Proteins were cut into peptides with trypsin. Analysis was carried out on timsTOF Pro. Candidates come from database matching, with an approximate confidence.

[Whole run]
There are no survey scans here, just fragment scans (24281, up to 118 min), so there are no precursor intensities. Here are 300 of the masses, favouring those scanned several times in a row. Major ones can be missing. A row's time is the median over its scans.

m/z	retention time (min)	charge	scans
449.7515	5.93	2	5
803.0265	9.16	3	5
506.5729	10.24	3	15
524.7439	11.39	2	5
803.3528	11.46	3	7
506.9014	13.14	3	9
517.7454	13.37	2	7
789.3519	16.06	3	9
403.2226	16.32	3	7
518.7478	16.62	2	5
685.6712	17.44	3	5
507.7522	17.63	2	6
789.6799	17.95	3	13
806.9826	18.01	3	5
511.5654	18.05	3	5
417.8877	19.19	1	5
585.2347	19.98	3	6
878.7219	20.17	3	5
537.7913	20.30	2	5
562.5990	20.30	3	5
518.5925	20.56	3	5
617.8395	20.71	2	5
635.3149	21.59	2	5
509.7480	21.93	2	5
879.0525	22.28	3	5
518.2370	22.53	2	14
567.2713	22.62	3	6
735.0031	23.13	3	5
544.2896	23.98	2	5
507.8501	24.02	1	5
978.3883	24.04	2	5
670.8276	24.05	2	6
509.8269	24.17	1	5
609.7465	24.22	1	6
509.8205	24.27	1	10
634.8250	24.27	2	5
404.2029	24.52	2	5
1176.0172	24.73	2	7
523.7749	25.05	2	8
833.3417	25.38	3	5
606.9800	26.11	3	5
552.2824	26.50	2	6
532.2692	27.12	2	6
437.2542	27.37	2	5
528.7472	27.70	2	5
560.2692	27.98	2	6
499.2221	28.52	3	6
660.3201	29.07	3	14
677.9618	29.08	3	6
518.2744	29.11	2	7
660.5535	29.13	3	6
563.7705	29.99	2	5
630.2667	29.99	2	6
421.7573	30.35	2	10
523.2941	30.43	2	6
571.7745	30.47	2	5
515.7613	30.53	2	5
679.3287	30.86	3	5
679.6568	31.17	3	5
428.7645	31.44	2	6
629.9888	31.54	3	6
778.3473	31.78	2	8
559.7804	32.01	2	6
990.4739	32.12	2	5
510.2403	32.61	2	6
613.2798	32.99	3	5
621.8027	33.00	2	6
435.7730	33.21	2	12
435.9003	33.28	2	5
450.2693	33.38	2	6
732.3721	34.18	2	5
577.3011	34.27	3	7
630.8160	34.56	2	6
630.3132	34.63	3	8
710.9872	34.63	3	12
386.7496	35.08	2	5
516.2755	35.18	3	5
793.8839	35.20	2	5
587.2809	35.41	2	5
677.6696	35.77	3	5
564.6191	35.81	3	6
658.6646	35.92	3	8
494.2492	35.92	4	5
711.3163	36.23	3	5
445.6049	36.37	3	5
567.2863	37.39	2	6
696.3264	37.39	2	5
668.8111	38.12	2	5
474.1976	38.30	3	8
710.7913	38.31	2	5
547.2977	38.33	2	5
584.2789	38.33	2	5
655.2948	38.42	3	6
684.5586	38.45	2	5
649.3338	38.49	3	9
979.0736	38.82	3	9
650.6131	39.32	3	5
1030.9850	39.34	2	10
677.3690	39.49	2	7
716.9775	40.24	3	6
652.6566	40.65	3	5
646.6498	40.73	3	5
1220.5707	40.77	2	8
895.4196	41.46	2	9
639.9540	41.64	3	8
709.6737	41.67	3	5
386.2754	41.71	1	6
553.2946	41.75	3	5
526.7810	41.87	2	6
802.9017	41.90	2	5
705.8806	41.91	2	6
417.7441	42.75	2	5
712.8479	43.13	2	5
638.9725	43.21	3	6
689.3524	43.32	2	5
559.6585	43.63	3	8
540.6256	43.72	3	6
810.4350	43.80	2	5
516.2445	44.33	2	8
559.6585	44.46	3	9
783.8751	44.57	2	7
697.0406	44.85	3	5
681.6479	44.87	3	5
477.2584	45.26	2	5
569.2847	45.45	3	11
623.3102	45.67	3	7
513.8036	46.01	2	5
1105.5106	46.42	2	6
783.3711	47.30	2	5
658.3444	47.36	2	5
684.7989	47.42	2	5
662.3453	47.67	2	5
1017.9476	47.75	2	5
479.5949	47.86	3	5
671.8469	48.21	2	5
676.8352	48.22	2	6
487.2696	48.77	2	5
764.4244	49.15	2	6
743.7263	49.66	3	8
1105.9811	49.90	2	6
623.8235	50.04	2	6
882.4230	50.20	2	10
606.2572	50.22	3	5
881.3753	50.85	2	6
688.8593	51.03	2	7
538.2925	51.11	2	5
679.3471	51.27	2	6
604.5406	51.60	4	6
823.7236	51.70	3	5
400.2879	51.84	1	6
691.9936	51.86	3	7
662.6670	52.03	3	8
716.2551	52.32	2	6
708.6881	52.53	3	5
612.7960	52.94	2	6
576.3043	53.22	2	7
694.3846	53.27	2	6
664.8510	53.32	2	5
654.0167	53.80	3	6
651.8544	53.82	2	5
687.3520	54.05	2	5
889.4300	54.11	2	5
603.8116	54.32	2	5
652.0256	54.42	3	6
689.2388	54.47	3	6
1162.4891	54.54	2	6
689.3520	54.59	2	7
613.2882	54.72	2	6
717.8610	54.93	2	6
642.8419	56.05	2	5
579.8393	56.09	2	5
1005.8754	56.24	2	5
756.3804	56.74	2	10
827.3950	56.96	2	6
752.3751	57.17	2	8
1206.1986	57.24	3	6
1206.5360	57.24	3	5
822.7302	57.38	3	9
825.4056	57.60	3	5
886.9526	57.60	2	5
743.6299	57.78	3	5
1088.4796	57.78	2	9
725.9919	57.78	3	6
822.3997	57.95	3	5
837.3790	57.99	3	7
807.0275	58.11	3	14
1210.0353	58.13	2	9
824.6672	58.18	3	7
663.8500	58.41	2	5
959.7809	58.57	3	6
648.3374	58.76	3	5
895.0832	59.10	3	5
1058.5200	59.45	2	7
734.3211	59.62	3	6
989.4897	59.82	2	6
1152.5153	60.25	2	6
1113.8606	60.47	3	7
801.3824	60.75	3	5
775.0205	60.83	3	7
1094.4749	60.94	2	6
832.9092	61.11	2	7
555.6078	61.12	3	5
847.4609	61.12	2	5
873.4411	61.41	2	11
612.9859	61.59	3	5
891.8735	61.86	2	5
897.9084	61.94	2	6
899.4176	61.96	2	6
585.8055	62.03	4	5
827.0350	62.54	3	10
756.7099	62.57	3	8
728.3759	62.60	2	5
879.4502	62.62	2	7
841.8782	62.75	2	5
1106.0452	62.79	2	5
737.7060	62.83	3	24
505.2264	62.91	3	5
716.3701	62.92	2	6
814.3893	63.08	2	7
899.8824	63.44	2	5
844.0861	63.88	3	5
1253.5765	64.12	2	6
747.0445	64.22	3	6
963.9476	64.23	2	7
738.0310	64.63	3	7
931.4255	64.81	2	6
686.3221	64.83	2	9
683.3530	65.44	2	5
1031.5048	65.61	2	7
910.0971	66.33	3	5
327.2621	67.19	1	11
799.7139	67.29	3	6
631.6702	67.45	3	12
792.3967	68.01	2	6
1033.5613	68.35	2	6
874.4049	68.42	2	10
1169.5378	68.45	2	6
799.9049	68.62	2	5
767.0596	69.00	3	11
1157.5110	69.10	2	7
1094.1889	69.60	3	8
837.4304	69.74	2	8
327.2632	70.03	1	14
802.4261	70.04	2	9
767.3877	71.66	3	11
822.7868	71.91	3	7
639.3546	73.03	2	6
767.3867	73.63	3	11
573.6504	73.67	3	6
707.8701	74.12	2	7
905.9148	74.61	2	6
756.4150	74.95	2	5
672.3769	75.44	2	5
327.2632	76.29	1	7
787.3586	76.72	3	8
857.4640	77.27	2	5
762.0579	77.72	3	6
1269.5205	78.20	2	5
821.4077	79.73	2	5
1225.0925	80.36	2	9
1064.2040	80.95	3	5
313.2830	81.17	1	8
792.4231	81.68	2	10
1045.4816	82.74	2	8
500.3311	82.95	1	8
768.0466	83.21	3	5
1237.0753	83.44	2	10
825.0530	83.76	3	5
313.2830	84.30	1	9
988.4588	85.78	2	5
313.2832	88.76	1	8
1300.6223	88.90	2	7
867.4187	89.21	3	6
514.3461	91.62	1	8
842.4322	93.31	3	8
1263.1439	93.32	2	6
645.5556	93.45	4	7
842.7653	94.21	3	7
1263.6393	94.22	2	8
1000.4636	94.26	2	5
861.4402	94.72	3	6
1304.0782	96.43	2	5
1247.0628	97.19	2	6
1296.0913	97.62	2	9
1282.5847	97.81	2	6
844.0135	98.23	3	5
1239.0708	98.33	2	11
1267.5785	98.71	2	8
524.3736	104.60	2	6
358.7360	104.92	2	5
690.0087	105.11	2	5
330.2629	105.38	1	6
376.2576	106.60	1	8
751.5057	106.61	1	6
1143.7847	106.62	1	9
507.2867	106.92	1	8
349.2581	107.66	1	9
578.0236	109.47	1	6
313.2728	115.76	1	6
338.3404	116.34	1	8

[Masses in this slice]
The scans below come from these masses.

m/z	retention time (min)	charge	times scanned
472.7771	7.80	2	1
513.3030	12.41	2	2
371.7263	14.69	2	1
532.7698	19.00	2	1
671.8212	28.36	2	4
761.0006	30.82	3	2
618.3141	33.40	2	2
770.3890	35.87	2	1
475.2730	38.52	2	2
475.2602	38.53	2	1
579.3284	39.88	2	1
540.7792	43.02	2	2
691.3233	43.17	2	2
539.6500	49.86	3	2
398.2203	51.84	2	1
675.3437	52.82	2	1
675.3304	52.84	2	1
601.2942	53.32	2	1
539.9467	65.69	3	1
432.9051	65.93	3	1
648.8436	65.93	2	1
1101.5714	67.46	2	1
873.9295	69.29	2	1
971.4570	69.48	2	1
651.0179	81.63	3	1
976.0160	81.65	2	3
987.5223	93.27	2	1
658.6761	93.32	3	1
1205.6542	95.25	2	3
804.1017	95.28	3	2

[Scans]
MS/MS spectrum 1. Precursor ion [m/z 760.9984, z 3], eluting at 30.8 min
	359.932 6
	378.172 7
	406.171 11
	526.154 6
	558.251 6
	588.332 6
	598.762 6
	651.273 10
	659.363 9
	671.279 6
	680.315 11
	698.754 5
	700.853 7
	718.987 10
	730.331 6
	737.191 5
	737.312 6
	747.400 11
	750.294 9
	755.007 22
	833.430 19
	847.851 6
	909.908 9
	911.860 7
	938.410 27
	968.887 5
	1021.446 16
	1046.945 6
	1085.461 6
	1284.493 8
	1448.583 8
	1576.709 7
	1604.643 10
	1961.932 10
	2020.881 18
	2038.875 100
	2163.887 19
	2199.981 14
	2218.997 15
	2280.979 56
Labelled peaks:
ion	m/z
y18+	2038.875
precursor+	2280.979
y17++	938.410
precursor-H2O+++	755.007
y8+	833.430
y18-H2O+	2020.881
b3+	406.171
b11++	651.273
b14-H2O+	1604.643
y16++	909.908
y6+	659.363
b12+	1448.583
b11-NH3+	1284.493
a3+	378.172
y14+	1576.709
b9+	1085.461
y5+	588.332
Peptide: [+57.0215]-ANYGLEHQDTDM[+15.9949]SSAQEIAK
Chance of being right: 35%

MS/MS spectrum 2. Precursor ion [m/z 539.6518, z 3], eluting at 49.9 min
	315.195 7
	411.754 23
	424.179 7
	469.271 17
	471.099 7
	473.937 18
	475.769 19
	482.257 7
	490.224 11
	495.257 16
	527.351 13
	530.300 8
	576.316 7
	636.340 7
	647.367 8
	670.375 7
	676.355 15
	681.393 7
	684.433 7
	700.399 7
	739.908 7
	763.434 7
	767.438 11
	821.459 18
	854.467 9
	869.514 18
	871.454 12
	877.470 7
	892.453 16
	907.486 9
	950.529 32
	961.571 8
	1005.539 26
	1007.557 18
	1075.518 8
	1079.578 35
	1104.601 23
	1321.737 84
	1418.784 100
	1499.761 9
Labelled peaks:
ion	m/z
y13+	1418.784
y12+	1321.737
y8+	950.529
y8++	475.769
internal PSVGK	469.271
y5+	527.351
b13++	700.399
Peptide: VVPSVGKPYYLVPAK
Chance of being right: 90%

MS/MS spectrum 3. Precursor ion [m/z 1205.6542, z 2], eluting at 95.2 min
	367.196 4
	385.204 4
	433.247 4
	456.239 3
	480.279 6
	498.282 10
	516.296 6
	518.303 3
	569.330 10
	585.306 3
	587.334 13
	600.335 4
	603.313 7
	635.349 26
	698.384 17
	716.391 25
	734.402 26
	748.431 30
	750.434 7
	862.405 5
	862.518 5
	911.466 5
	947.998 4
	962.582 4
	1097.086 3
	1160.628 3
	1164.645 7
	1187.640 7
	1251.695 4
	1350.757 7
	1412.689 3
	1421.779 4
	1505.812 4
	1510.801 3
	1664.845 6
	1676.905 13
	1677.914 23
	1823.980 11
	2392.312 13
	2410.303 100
Labelled peaks:
ion	m/z
precursor+	2410.303
y6+	748.431
y5+	635.349
b7+	734.402
b7-H2O+	716.391
y16+ iso1	1677.914
y16+	1676.905
b6+	587.334
y17+	1823.980
b5-H2O+	498.282
b6-H2O+	569.330
y12+	1350.757
y10+	1164.645
b5+	516.296
y11+	1251.695
y13+	1421.779
y18++	947.998
b4-H2O+	385.204
y21-NH3++	1097.086
Peptide: SLTTIAFPASAVSTTTILPSYIR
Chance of being right: 90%

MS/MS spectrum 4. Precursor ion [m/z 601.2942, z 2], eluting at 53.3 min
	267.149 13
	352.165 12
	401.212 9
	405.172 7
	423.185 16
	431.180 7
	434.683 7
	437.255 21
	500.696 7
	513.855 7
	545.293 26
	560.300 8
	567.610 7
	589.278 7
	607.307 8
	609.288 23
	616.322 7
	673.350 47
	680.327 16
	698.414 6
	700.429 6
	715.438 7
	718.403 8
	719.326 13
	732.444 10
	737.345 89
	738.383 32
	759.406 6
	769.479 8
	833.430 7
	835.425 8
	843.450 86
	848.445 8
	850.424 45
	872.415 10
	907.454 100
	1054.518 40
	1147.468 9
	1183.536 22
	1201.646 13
Labelled peaks:
ion	m/z
y9+	907.454
y7+	737.345
y9-CH4SO+	843.450
y7-CH4SO+	673.350
y8+	850.424
y10+	1054.518
y5-CH4SO+	545.293
y5+	609.288
y3+	423.185
b7+	680.327
a2+	267.149
y7-H2O+	719.326
b3+	352.165
y6-CH4SO+	616.322
y3-H2O+	405.172
Peptide: FFGLGASVM[+15.9949]EK
Chance of being right: 99%

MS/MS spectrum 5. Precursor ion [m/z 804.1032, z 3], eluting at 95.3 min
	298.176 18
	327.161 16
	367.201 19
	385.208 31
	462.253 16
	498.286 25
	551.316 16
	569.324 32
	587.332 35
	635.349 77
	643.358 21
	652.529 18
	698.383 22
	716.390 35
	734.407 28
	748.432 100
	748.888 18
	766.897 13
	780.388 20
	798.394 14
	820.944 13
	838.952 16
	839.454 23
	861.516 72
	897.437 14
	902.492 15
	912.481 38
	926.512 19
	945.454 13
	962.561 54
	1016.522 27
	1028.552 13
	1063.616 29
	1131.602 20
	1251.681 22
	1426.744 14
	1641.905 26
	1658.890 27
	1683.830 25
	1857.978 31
Same neutral mass as scan 3, in a different charge state and at about the same time. The peaks in common include scan 3's b6+, b7+, y5+, y6+ and y11+.
Labelled peaks:
ion	m/z
y6+	748.432
y5+	635.349
y7+	861.516
y8+	962.561
y17++	912.481
b7-H2O+	716.390
b6+	587.332
b6-H2O+	569.324
b4-H2O+	385.208
y9+	1063.616
b7+	734.407
y16-H2O+	1658.890
b5-H2O+	498.286
y16++ iso1	839.454
y11+	1251.681
internal LPS	298.176
y16++	838.952
b9+	902.492
Peptide: SLTTIAFPASAVSTTTILPSYIR
Chance of being right: 90%

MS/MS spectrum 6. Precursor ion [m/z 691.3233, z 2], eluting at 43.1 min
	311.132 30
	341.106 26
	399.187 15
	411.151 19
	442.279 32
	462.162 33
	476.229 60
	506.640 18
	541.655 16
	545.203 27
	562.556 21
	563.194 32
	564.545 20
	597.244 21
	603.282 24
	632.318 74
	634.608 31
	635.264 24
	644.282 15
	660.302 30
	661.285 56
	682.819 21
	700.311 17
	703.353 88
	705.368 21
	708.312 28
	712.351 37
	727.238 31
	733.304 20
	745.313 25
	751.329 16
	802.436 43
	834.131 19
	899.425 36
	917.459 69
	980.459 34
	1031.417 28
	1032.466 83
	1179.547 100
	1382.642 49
Labelled peaks:
ion	m/z
y11+	1179.547
y7+	703.353
y10+	1032.466
y6+	632.318
y9+	917.459
y4+	476.229
b6-H2O+	661.285
y8+	802.436
y9-H2O+	899.425
precursor-NH3++	682.819
Peptide: TTFDDVAGVEEAK
Chance of being right: 99%

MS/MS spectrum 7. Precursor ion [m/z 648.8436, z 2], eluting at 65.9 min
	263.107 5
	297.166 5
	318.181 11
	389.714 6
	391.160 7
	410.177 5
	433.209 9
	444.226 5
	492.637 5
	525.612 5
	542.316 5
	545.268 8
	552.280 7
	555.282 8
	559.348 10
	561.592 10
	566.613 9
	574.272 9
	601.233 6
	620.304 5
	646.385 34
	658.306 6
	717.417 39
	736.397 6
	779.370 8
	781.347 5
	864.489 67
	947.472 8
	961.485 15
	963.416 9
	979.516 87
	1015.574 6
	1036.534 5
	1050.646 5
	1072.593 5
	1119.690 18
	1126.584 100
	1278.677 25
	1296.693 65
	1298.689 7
Labelled peaks:
ion	m/z
y10+	1126.584
y9+	979.516
y8+	864.489
precursor+	1296.693
y7+	717.417
y6+	646.385
b3+	318.181
y5+	559.348
b4+	433.209
y10-NH3++	555.282
b9-H2O+	947.472
Peptide: GLFDFASNLGKK
Chance of being right: 99%

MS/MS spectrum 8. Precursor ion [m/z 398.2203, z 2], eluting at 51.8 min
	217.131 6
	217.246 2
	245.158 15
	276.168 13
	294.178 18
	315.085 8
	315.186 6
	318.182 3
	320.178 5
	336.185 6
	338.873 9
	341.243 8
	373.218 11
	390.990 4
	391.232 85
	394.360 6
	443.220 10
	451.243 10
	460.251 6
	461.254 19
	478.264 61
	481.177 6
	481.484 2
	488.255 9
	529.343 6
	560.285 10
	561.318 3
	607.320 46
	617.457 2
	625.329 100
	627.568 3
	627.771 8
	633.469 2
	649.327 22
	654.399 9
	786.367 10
Labelled peaks:
ion	m/z
y5+	625.329
y3+	391.232
y4+	478.264
y5-H2O+	607.320
b6+	649.327
y2+	294.178
y2-H2O+	276.168
y3-H2O+	373.218
y4-H2O+	460.251
b3+	318.182
Peptide: GIFSPFK
Chance of being right: 99%

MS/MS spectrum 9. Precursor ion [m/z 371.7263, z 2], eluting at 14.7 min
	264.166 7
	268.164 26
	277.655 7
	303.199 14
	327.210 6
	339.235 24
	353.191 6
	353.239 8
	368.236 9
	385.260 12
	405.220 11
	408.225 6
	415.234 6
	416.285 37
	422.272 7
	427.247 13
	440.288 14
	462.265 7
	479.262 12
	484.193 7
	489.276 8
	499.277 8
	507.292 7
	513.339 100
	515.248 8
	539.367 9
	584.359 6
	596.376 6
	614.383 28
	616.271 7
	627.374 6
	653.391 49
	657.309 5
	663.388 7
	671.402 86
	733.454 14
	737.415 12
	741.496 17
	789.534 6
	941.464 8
Labelled peaks:
ion	m/z
y5+	513.339
y7+	671.402
y7-H2O+	653.391
y4+	416.285
y6+	614.383
internal PLG	268.164
y3+	303.199
b6-H2O+	479.262
y6-H2O+	596.376
Peptide: AGTPLGVK
Chance of being right: 99%

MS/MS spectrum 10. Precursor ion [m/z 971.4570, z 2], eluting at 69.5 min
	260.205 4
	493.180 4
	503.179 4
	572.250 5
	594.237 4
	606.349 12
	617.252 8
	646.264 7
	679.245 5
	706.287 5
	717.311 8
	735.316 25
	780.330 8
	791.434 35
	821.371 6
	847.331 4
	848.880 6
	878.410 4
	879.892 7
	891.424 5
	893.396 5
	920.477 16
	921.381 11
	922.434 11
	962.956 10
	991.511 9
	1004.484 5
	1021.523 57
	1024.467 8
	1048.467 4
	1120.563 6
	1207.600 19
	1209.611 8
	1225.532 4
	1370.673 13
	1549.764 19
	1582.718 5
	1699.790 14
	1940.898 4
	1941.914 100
Labelled peaks:
ion	m/z
precursor+	1941.914
y9+	1021.523
y7+	791.434
b6+	735.316
y10+	1207.600
y8+	920.477
y14+	1699.790
y11+	1370.673
y5+	606.349
b7+	921.381
precursor-NH3++	962.956
b6-H2O+	717.311
b5+	572.250
a7+	893.396
y9-NH3+	1004.484
Peptide: IEEAEYWTEGQAQFLK
Chance of being right: 90%

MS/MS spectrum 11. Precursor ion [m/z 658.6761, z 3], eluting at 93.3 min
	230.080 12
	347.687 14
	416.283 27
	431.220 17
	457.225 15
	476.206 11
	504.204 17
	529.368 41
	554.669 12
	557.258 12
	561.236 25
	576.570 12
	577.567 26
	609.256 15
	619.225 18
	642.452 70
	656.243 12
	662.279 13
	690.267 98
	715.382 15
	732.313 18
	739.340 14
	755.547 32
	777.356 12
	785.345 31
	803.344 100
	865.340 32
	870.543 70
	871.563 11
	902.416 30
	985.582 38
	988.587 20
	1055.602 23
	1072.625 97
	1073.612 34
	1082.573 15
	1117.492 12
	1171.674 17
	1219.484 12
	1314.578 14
Labelled peaks:
ion	m/z
b8+	803.344
b7+	690.267
y10+	1072.625
y8+	870.543
y6+	642.452
y5+	529.368
y9+	985.582
y7+	755.547
b8-H2O+	785.345
b9+	902.416
y4+	416.283
b6+	561.236
y10-NH3+	1055.602
b5+	504.204
y11+	1171.674
internal DDII	457.225
b13-H2O+	1314.578
a7+	662.279
b12+	1219.484
Peptide: AVM[+15.9949]DAGELVSDDIIIGLVK
Chance of being right: 90%

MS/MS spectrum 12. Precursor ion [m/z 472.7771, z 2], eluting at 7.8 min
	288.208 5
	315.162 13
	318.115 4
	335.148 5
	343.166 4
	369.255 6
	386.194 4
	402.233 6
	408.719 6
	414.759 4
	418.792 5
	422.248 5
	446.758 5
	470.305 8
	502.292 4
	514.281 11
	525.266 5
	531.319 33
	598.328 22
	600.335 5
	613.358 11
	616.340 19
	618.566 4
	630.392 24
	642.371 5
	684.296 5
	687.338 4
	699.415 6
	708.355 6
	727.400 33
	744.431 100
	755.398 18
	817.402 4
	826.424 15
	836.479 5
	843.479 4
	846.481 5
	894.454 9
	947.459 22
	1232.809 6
Labelled peaks:
ion	m/z
y6+	744.431
y6-NH3+	727.400
y4+	531.319
y5+	630.392
b3+	315.162
y5-NH3+	613.358
y7++	422.248
b5-H2O+	525.266
y7+	843.479
Peptide: TVNVEVRK
Chance of being right: 98%

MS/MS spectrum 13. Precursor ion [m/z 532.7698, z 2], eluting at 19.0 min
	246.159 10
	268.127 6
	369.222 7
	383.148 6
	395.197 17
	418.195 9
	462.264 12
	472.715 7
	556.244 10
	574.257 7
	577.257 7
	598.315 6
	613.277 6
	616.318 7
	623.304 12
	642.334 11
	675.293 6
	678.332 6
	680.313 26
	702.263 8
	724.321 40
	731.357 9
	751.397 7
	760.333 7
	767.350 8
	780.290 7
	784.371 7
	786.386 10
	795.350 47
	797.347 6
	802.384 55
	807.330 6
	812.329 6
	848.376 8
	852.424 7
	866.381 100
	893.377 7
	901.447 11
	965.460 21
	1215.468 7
Labelled peaks:
ion	m/z
y8+	866.381
y7+	795.350
y9+	965.460
y3+	395.197
y5+	623.304
y7-CH4SO+	731.357
y8-H2O+	848.376
Peptide: VVADGDLTM[+15.9949]K
Chance of being right: 99%

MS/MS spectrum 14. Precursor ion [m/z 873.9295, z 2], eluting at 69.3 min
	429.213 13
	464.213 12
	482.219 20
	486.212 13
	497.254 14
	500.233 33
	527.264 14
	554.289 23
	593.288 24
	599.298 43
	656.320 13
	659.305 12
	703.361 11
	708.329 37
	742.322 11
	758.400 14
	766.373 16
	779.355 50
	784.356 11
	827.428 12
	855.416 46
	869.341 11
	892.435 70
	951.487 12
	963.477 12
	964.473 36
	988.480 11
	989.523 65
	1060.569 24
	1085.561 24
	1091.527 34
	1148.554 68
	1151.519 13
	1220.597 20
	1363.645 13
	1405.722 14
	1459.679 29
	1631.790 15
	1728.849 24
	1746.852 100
Labelled peaks:
ion	m/z
precursor+	1746.852
y8+	892.435
y11+	1148.554
y7+	779.355
b9+	855.416
b6+	599.298
y6+	708.329
y10+	1091.527
b5+	500.233
y5+	593.288
b5-H2O+	482.219
b8-H2O+	766.373
b7+	656.320
y9+	963.477
Peptide: GVDIDVGQAIADEM[+15.9949]GLK
Chance of being right: 99%

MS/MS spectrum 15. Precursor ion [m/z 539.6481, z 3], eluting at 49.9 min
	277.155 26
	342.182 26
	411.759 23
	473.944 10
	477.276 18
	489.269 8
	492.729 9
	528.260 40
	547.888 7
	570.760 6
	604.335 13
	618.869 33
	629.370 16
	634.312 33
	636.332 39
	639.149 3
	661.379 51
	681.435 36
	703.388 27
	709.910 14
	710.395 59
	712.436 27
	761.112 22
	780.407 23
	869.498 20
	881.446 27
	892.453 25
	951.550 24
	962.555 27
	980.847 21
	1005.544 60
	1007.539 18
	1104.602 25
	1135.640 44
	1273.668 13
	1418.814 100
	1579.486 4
Labelled peaks:
ion	m/z
y13+	1418.814
y12++	661.379
y10+	1135.640
y13++	709.910
Peptide: VVPSVGKPYYLVPAK
Chance of being right: 60%

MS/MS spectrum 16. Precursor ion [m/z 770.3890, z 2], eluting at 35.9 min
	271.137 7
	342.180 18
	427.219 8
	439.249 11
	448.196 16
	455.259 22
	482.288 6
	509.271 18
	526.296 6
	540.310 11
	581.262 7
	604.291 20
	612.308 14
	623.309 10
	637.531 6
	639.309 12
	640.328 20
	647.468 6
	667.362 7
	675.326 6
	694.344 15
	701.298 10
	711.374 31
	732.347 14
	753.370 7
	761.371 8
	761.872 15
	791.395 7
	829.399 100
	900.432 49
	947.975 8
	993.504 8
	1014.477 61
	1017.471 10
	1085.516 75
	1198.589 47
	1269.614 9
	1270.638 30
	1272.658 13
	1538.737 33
Labelled peaks:
ion	m/z
y9+	829.399
y12+	1085.516
y11+	1014.477
y10+	900.432
y13+	1198.589
b8+	711.374
b5+	455.259
b7+	640.328
y6+	604.291
b6-NH3+	509.271
b4+	342.180
y4+	448.196
precursor-NH3++	761.872
b8-NH3+	694.344
y8+	732.347
b7-NH3+	623.309
b12+	993.504
precursor-H2O++	761.371
b3+	271.137
b9-NH3+	791.395
b6+	526.296
y7+	675.326
Peptide: GNVALANAPGAGVADDK
Chance of being right: 99%

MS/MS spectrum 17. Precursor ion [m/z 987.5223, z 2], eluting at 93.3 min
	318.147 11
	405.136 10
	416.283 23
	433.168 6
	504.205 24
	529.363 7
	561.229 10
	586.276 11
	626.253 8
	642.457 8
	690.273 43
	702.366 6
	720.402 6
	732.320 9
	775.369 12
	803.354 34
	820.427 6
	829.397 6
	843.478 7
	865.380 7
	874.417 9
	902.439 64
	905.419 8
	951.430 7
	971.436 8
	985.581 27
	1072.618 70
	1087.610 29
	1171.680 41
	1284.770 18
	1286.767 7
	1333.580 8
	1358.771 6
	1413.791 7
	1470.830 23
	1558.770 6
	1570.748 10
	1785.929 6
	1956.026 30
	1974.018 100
The same neutral mass as scan 11, in a different charge state and at about the same time. The peaks in common include that scan's b7+, b8+, y4+, y5+, y6+, y9+, y10+ and y11+.
Labelled peaks:
ion	m/z
y10+	1072.618
b9+	902.439
b7+	690.273
y11+	1171.680
b8+	803.354
y9+	985.581
b5+	504.205
y4+	416.283
y14+	1470.830
y12+	1284.770
b3+	318.147
b6+	561.229
y6+	642.457
b10-H2O+	971.436
y5+	529.363
y13+	1413.791
b4+	433.168
y17-H2O+	1785.929
b15+	1558.770
y16-NH3++	820.427
Peptide: AVM[+15.9949]DAGELVSDDIIIGLVK
Chance of being right: 99%

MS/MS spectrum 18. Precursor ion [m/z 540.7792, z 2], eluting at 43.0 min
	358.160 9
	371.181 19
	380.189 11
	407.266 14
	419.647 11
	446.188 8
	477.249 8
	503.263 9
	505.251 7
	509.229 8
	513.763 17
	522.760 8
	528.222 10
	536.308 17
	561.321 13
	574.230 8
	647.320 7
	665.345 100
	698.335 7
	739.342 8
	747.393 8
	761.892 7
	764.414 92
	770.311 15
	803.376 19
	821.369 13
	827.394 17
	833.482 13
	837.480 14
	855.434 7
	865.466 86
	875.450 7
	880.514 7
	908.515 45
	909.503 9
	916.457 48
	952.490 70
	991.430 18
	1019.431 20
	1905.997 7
Labelled peaks:
ion	m/z
y5+	665.345
y6+	764.414
y7+	865.466
y8+	952.490
y4+	536.308
y3+	407.266
b8+	821.369
internal VEE	358.160
y9-H2O++	503.263
y6-NH3+	747.393
Peptide: GASTVEEFIK
Chance of being right: 99%

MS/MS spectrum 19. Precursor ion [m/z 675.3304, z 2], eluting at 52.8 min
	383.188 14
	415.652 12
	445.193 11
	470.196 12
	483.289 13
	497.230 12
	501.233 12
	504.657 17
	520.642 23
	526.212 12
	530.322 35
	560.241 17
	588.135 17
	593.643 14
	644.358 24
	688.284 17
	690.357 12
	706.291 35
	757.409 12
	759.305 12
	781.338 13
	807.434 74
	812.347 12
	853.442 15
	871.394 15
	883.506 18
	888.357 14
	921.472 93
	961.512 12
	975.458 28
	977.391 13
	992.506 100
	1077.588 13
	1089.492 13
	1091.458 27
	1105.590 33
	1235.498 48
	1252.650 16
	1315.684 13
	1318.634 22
Labelled peaks:
ion	m/z
y8+	992.506
y7+	921.472
y6+	807.434
b6+	706.291
y4+	530.322
y9+	1105.590
y5+	644.358
b6-H2O+	688.284
b5-NH3+	526.212
Peptide: EDLANYNIIER
Chance of being right: 99%

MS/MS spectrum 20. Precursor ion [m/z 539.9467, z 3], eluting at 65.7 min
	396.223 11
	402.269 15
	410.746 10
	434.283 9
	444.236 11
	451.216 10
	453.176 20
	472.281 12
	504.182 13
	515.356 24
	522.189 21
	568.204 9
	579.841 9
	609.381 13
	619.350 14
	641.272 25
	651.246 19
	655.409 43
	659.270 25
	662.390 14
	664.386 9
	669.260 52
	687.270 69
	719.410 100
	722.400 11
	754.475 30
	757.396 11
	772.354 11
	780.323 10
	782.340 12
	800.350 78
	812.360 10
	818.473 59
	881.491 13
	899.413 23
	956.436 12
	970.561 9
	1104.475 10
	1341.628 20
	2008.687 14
Labelled peaks:
ion	m/z
y7+	719.410
b7+	800.350
b6+	687.270
y8+	818.473
b6-H2O+	669.260
y7-CH4SO+	655.409
y8-CH4SO+	754.475
y5+	515.356
b8+	899.413
b5-H2O+	522.189
b4+	453.176
y4+	402.269
y6+	662.390
b7-H2O+	782.340
b9+	956.436
a7+	772.354
Peptide: EHEGSFLVGM[+15.9949]LAALK
Chance of being right: 99%

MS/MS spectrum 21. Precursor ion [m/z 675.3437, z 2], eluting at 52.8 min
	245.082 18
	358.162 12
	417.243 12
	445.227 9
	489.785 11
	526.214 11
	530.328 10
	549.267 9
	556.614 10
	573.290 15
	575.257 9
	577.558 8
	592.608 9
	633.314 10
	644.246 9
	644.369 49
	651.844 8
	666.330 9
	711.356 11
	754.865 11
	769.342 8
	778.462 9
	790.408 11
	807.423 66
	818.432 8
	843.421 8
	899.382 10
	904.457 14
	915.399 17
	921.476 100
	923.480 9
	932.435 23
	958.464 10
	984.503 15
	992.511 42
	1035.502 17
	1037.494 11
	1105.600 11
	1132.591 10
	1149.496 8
Same precursor as scan 19 and at about the same time. Recurring here: that scan's y4+, y5+, y6+, y7+, y8+ and y9+.
Labelled peaks:
ion	m/z
y7+	921.476
y6+	807.423
y5+	644.369
y8+	992.511
y7-NH3+	904.457
y3+	417.243
b3+	358.162
b5-NH3+	526.214
y9+	1105.600
y6-NH3+	790.408
y4+	530.328
precursor-H2O++	666.330
Peptide: EDLANYNIIER
Chance of being right: 90%

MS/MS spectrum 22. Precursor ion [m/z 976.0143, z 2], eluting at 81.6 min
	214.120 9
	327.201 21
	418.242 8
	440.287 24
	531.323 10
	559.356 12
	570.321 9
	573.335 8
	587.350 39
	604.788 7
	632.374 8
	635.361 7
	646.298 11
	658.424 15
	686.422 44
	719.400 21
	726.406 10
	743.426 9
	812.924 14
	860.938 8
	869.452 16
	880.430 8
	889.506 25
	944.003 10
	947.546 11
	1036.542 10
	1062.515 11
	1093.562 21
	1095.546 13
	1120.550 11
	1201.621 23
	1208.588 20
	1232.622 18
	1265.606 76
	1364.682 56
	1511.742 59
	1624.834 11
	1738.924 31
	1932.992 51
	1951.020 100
Labelled peaks:
ion	m/z
precursor+	1951.020
y13+	1265.606
y15+	1511.742
y14+	1364.682
b6+	686.422
b5+	587.350
y9+	889.506
b4+	440.287
y7+	719.400
y11+	1093.562
b3+	327.201
y12+	1208.588
b12+	1232.622
y17++	869.452
a6+	658.424
y16++	812.924
a5+	559.356
y16+	1624.834
b10+	1062.515
y10+	1036.542
b7-NH3+	726.406
y5+	531.323
b5-NH3+	570.321
b2+	214.120
y4+	418.242
y17-NH3++	860.938
y6+	632.374
Peptide: NVILFVGDGM[+15.9949]GISTLTAAR
Chance of being right: 99%

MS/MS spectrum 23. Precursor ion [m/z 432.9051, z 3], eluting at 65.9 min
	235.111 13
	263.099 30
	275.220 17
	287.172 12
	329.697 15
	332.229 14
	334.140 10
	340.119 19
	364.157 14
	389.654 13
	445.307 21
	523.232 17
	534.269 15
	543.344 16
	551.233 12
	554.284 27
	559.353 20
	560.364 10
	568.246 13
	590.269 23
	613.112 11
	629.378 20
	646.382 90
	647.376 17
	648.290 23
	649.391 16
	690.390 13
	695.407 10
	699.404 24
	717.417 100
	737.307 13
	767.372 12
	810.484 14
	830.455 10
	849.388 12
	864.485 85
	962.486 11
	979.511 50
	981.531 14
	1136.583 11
Same neutral mass as scan 7, at another charge and at about the same time. Recurring here: scan 7's y5+, y6+, y7+, y8+ and y9+.
Labelled peaks:
ion	m/z
y7+	717.417
y6+	646.382
y8+	864.485
y9+	979.511
internal FD	263.099
y7-H2O+	699.404
y4+	445.307
y5+	559.353
y3+	332.229
y9-NH3+	962.486
Peptide: GLFDFASNLGKK
Chance of being right: 99%

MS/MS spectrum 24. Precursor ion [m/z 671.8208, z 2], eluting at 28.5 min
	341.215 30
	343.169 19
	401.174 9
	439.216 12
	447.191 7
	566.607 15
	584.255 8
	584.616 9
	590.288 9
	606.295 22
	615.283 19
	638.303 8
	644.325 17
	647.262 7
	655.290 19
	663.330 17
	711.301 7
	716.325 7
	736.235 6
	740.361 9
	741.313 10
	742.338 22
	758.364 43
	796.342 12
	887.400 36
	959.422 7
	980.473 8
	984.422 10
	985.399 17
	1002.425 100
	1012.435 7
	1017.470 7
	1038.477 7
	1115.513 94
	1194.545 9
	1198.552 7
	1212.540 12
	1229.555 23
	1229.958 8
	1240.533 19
Labelled peaks:
ion	m/z
b9+	1002.425
y10+	1115.513
y7+	758.364
y8+	887.400
b3+	341.215
y11+	1229.555
y11++	615.283
b9-NH3+	985.399
y6+	644.325
y11-NH3+	1212.540
b4-NH3+	439.216
b9-H2O+	984.422
y7-H2O+	740.361
Peptide: LNIDENSDTPPK
Chance of being right: 99%

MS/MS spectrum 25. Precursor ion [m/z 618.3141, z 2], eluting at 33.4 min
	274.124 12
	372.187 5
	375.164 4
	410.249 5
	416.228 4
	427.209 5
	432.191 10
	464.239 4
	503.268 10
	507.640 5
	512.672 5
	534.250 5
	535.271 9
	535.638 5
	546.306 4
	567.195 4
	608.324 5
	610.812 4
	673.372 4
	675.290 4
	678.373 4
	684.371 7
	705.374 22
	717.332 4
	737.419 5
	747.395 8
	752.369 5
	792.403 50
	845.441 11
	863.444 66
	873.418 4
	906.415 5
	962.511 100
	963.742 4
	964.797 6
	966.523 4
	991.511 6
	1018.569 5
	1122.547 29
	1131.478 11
Labelled peaks:
ion	m/z
y10+	962.511
y9+	863.444
y8+	792.403
y11+	1122.547
y7+	705.374
b2+	274.124
y9-H2O+	845.441
y5+	535.271
y4+	464.239
Peptide: LC[+57.0215]VASGIAESTK
Chance of being right: 99%

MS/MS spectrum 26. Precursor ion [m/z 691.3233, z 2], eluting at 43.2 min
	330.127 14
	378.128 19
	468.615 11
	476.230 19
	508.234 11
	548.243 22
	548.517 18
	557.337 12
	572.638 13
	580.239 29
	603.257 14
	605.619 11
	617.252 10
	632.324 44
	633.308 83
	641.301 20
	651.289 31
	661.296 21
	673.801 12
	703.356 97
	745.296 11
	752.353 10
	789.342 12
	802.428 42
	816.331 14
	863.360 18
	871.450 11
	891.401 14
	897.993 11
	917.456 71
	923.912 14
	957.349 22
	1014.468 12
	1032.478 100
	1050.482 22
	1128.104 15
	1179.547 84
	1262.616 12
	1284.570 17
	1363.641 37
Same precursor as scan 6 and at about the same time. Recurring here: scan 6's y4+, y6+, y7+, y8+, y9+, y10+ and y11+.
Labelled peaks:
ion	m/z
y10+	1032.478
y7+	703.356
y11+	1179.547
y9+	917.456
y6+	632.324
y8+	802.428
internal FDD	378.128
y4+	476.230
internal DDV	330.127
y10-H2O+	1014.468
b8-H2O+	789.342
y10-NH3++	508.234
Peptide: TTFDDVAGVEEAK
Chance of being right: 99%

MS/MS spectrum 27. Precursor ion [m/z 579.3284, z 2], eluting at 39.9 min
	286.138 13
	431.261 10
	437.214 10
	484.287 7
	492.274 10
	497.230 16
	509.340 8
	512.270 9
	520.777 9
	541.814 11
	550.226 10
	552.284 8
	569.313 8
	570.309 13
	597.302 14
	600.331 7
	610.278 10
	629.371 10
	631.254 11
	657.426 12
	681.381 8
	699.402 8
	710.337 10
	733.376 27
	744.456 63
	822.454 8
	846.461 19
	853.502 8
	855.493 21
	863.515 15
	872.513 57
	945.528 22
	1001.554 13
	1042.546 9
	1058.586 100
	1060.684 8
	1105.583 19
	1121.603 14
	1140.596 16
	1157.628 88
Labelled peaks:
ion	m/z
y10+	1058.586
y7+	744.456
y8+	872.513
y8-NH3+	855.493
b3+	286.138
y9+	1001.554
y6+	657.426
y4+	431.261
y9-H2O++	492.274
Peptide: VGEQSLLLGNK
Chance of being right: 99%

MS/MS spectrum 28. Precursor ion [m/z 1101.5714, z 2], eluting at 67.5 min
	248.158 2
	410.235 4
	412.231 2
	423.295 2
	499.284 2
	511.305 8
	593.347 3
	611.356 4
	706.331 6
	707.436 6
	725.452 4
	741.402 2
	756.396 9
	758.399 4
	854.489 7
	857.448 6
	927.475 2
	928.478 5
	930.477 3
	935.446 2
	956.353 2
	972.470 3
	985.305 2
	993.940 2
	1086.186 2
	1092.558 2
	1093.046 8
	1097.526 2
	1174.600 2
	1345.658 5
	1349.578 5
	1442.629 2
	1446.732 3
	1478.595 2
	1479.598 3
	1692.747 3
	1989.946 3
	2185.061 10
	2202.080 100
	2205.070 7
Labelled peaks:
ion	m/z
y6+	756.396
y7+	857.448
y8+	928.478
y12+	1345.658
b4+	410.235
precursor-NH3++	1092.558
b11+	1174.600
Peptide: NPVVTVM[+15.9949]VNGFVATPEQQVR via the M+1 peak
Chance of being right: 50%

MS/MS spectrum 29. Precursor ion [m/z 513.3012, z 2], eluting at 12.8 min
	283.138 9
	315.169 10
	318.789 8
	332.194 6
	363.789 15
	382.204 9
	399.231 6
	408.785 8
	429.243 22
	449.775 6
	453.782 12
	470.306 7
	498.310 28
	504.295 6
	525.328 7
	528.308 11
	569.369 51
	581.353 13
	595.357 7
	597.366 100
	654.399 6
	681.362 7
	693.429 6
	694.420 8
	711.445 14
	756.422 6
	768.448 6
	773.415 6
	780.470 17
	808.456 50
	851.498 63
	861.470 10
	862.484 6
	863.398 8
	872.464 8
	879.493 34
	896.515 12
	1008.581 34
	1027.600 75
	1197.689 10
Labelled peaks:
ion	m/z
b5+	597.366
a8+	851.498
a5+	569.369
b7+	808.456
b8+	879.493
b4+	498.310
y4+	429.243
a7+	780.470
y5+	528.308
y3-NH3+	315.169
b8-H2O+	861.470
internal PNA	283.138
b3-NH3+	382.204
b6+	694.420
a4+	470.306
b8-NH3+	862.484
y7+	756.422
y3+	332.194
b3+	399.231
precursor-H2O++	504.295
Peptide: IREVVPNAK
Chance of being right: 99%

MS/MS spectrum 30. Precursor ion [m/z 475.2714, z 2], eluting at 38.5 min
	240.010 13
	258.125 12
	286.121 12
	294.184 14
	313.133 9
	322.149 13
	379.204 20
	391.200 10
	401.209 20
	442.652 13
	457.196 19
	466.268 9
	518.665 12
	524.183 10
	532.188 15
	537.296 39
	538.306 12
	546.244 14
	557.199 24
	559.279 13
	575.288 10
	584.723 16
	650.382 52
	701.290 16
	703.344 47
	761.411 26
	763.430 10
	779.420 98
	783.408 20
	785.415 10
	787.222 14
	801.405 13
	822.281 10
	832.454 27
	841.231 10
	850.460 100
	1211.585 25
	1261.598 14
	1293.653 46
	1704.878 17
Labelled peaks:
ion	m/z
y8+	850.460
y7+	779.420
y6+	650.382
y5+	537.296
y8-H2O+	832.454
y7-H2O+	761.411
y2+	294.184
b8-H2O+	785.415
y4+	466.268
Peptide: VAELATAFK
Chance of being right: 99%

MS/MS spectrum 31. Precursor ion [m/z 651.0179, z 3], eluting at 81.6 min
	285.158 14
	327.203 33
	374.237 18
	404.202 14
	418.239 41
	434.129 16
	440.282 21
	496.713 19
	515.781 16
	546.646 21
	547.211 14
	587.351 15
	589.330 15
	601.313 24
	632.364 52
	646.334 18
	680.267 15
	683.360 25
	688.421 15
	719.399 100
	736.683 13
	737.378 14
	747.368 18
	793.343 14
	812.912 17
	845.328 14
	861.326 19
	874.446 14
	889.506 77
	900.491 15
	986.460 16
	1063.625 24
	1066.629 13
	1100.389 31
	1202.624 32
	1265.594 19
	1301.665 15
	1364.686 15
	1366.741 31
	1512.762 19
Same neutral mass as scan 22, at another charge and at about the same time. The peaks in common include that scan's b5+, y4+, y6+, y7+, y9+, y13+, y14+ and y16++.
Labelled peaks:
ion	m/z
y7+	719.399
y9+	889.506
y6+	632.364
y4+	418.239
b3+	327.203
b4+	440.282
y13+	1265.594
y15-H2O++	747.368
y16++	812.912
b5+	587.351
y14+	1364.686
b13-H2O+	1301.665
Peptide: NVILFVGDGM[+15.9949]GISTLTAAR
Chance of being right: 90%

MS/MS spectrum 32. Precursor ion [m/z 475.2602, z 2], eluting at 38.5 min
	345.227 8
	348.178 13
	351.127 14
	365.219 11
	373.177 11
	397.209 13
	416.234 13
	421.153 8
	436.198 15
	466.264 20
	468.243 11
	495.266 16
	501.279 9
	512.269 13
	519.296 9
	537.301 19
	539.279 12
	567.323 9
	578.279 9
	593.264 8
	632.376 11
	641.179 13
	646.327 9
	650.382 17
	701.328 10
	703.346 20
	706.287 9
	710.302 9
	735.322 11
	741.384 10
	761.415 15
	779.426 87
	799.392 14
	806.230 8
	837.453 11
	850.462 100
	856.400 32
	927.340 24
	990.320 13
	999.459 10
Same precursor as scan 30 and at about the same time. Recurring here: scan 30's y4+, y5+, y6+, y7+ and y8+.
Labelled peaks:
ion	m/z
y8+	850.462
y7+	779.426
y4+	466.264
y5+	537.301
y6+	650.382
y7-H2O+	761.415
y6-H2O+	632.376
y3+	365.219
Peptide: VAELATAFK
Chance of being right: 90%

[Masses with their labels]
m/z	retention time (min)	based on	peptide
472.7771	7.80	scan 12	TVNVEVRK
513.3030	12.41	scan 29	IREVVPNAK
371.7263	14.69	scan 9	AGTPLGVK
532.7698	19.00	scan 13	VVADGDLTM[+15.9949]K
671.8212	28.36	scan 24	LNIDENSDTPPK
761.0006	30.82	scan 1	[+57.0215]-ANYGLEHQDTDM[+15.9949]SSAQEIAK (only a guess)
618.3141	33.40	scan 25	LC[+57.0215]VASGIAESTK
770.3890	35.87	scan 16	GNVALANAPGAGVADDK
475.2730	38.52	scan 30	VAELATAFK
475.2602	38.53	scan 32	VAELATAFK
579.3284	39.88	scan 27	VGEQSLLLGNK
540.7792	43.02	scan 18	GASTVEEFIK
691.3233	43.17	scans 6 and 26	TTFDDVAGVEEAK
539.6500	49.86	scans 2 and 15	VVPSVGKPYYLVPAK
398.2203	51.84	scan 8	GIFSPFK
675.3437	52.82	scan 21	EDLANYNIIER
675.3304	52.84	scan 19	EDLANYNIIER
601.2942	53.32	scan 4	FFGLGASVM[+15.9949]EK
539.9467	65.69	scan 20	EHEGSFLVGM[+15.9949]LAALK
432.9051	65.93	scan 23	GLFDFASNLGKK
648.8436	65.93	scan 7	GLFDFASNLGKK
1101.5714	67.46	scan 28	NPVVTVM[+15.9949]VNGFVATPEQQVR via the M+1 peak (only a guess)
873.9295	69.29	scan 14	GVDIDVGQAIADEM[+15.9949]GLK
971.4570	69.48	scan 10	IEEAEYWTEGQAQFLK
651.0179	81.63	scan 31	NVILFVGDGM[+15.9949]GISTLTAAR
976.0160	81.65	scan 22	NVILFVGDGM[+15.9949]GISTLTAAR
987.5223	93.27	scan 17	AVM[+15.9949]DAGELVSDDIIIGLVK
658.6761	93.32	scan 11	AVM[+15.9949]DAGELVSDDIIIGLVK
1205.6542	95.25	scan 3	SLTTIAFPASAVSTTTILPSYIR
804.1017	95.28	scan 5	SLTTIAFPASAVSTTTILPSYIR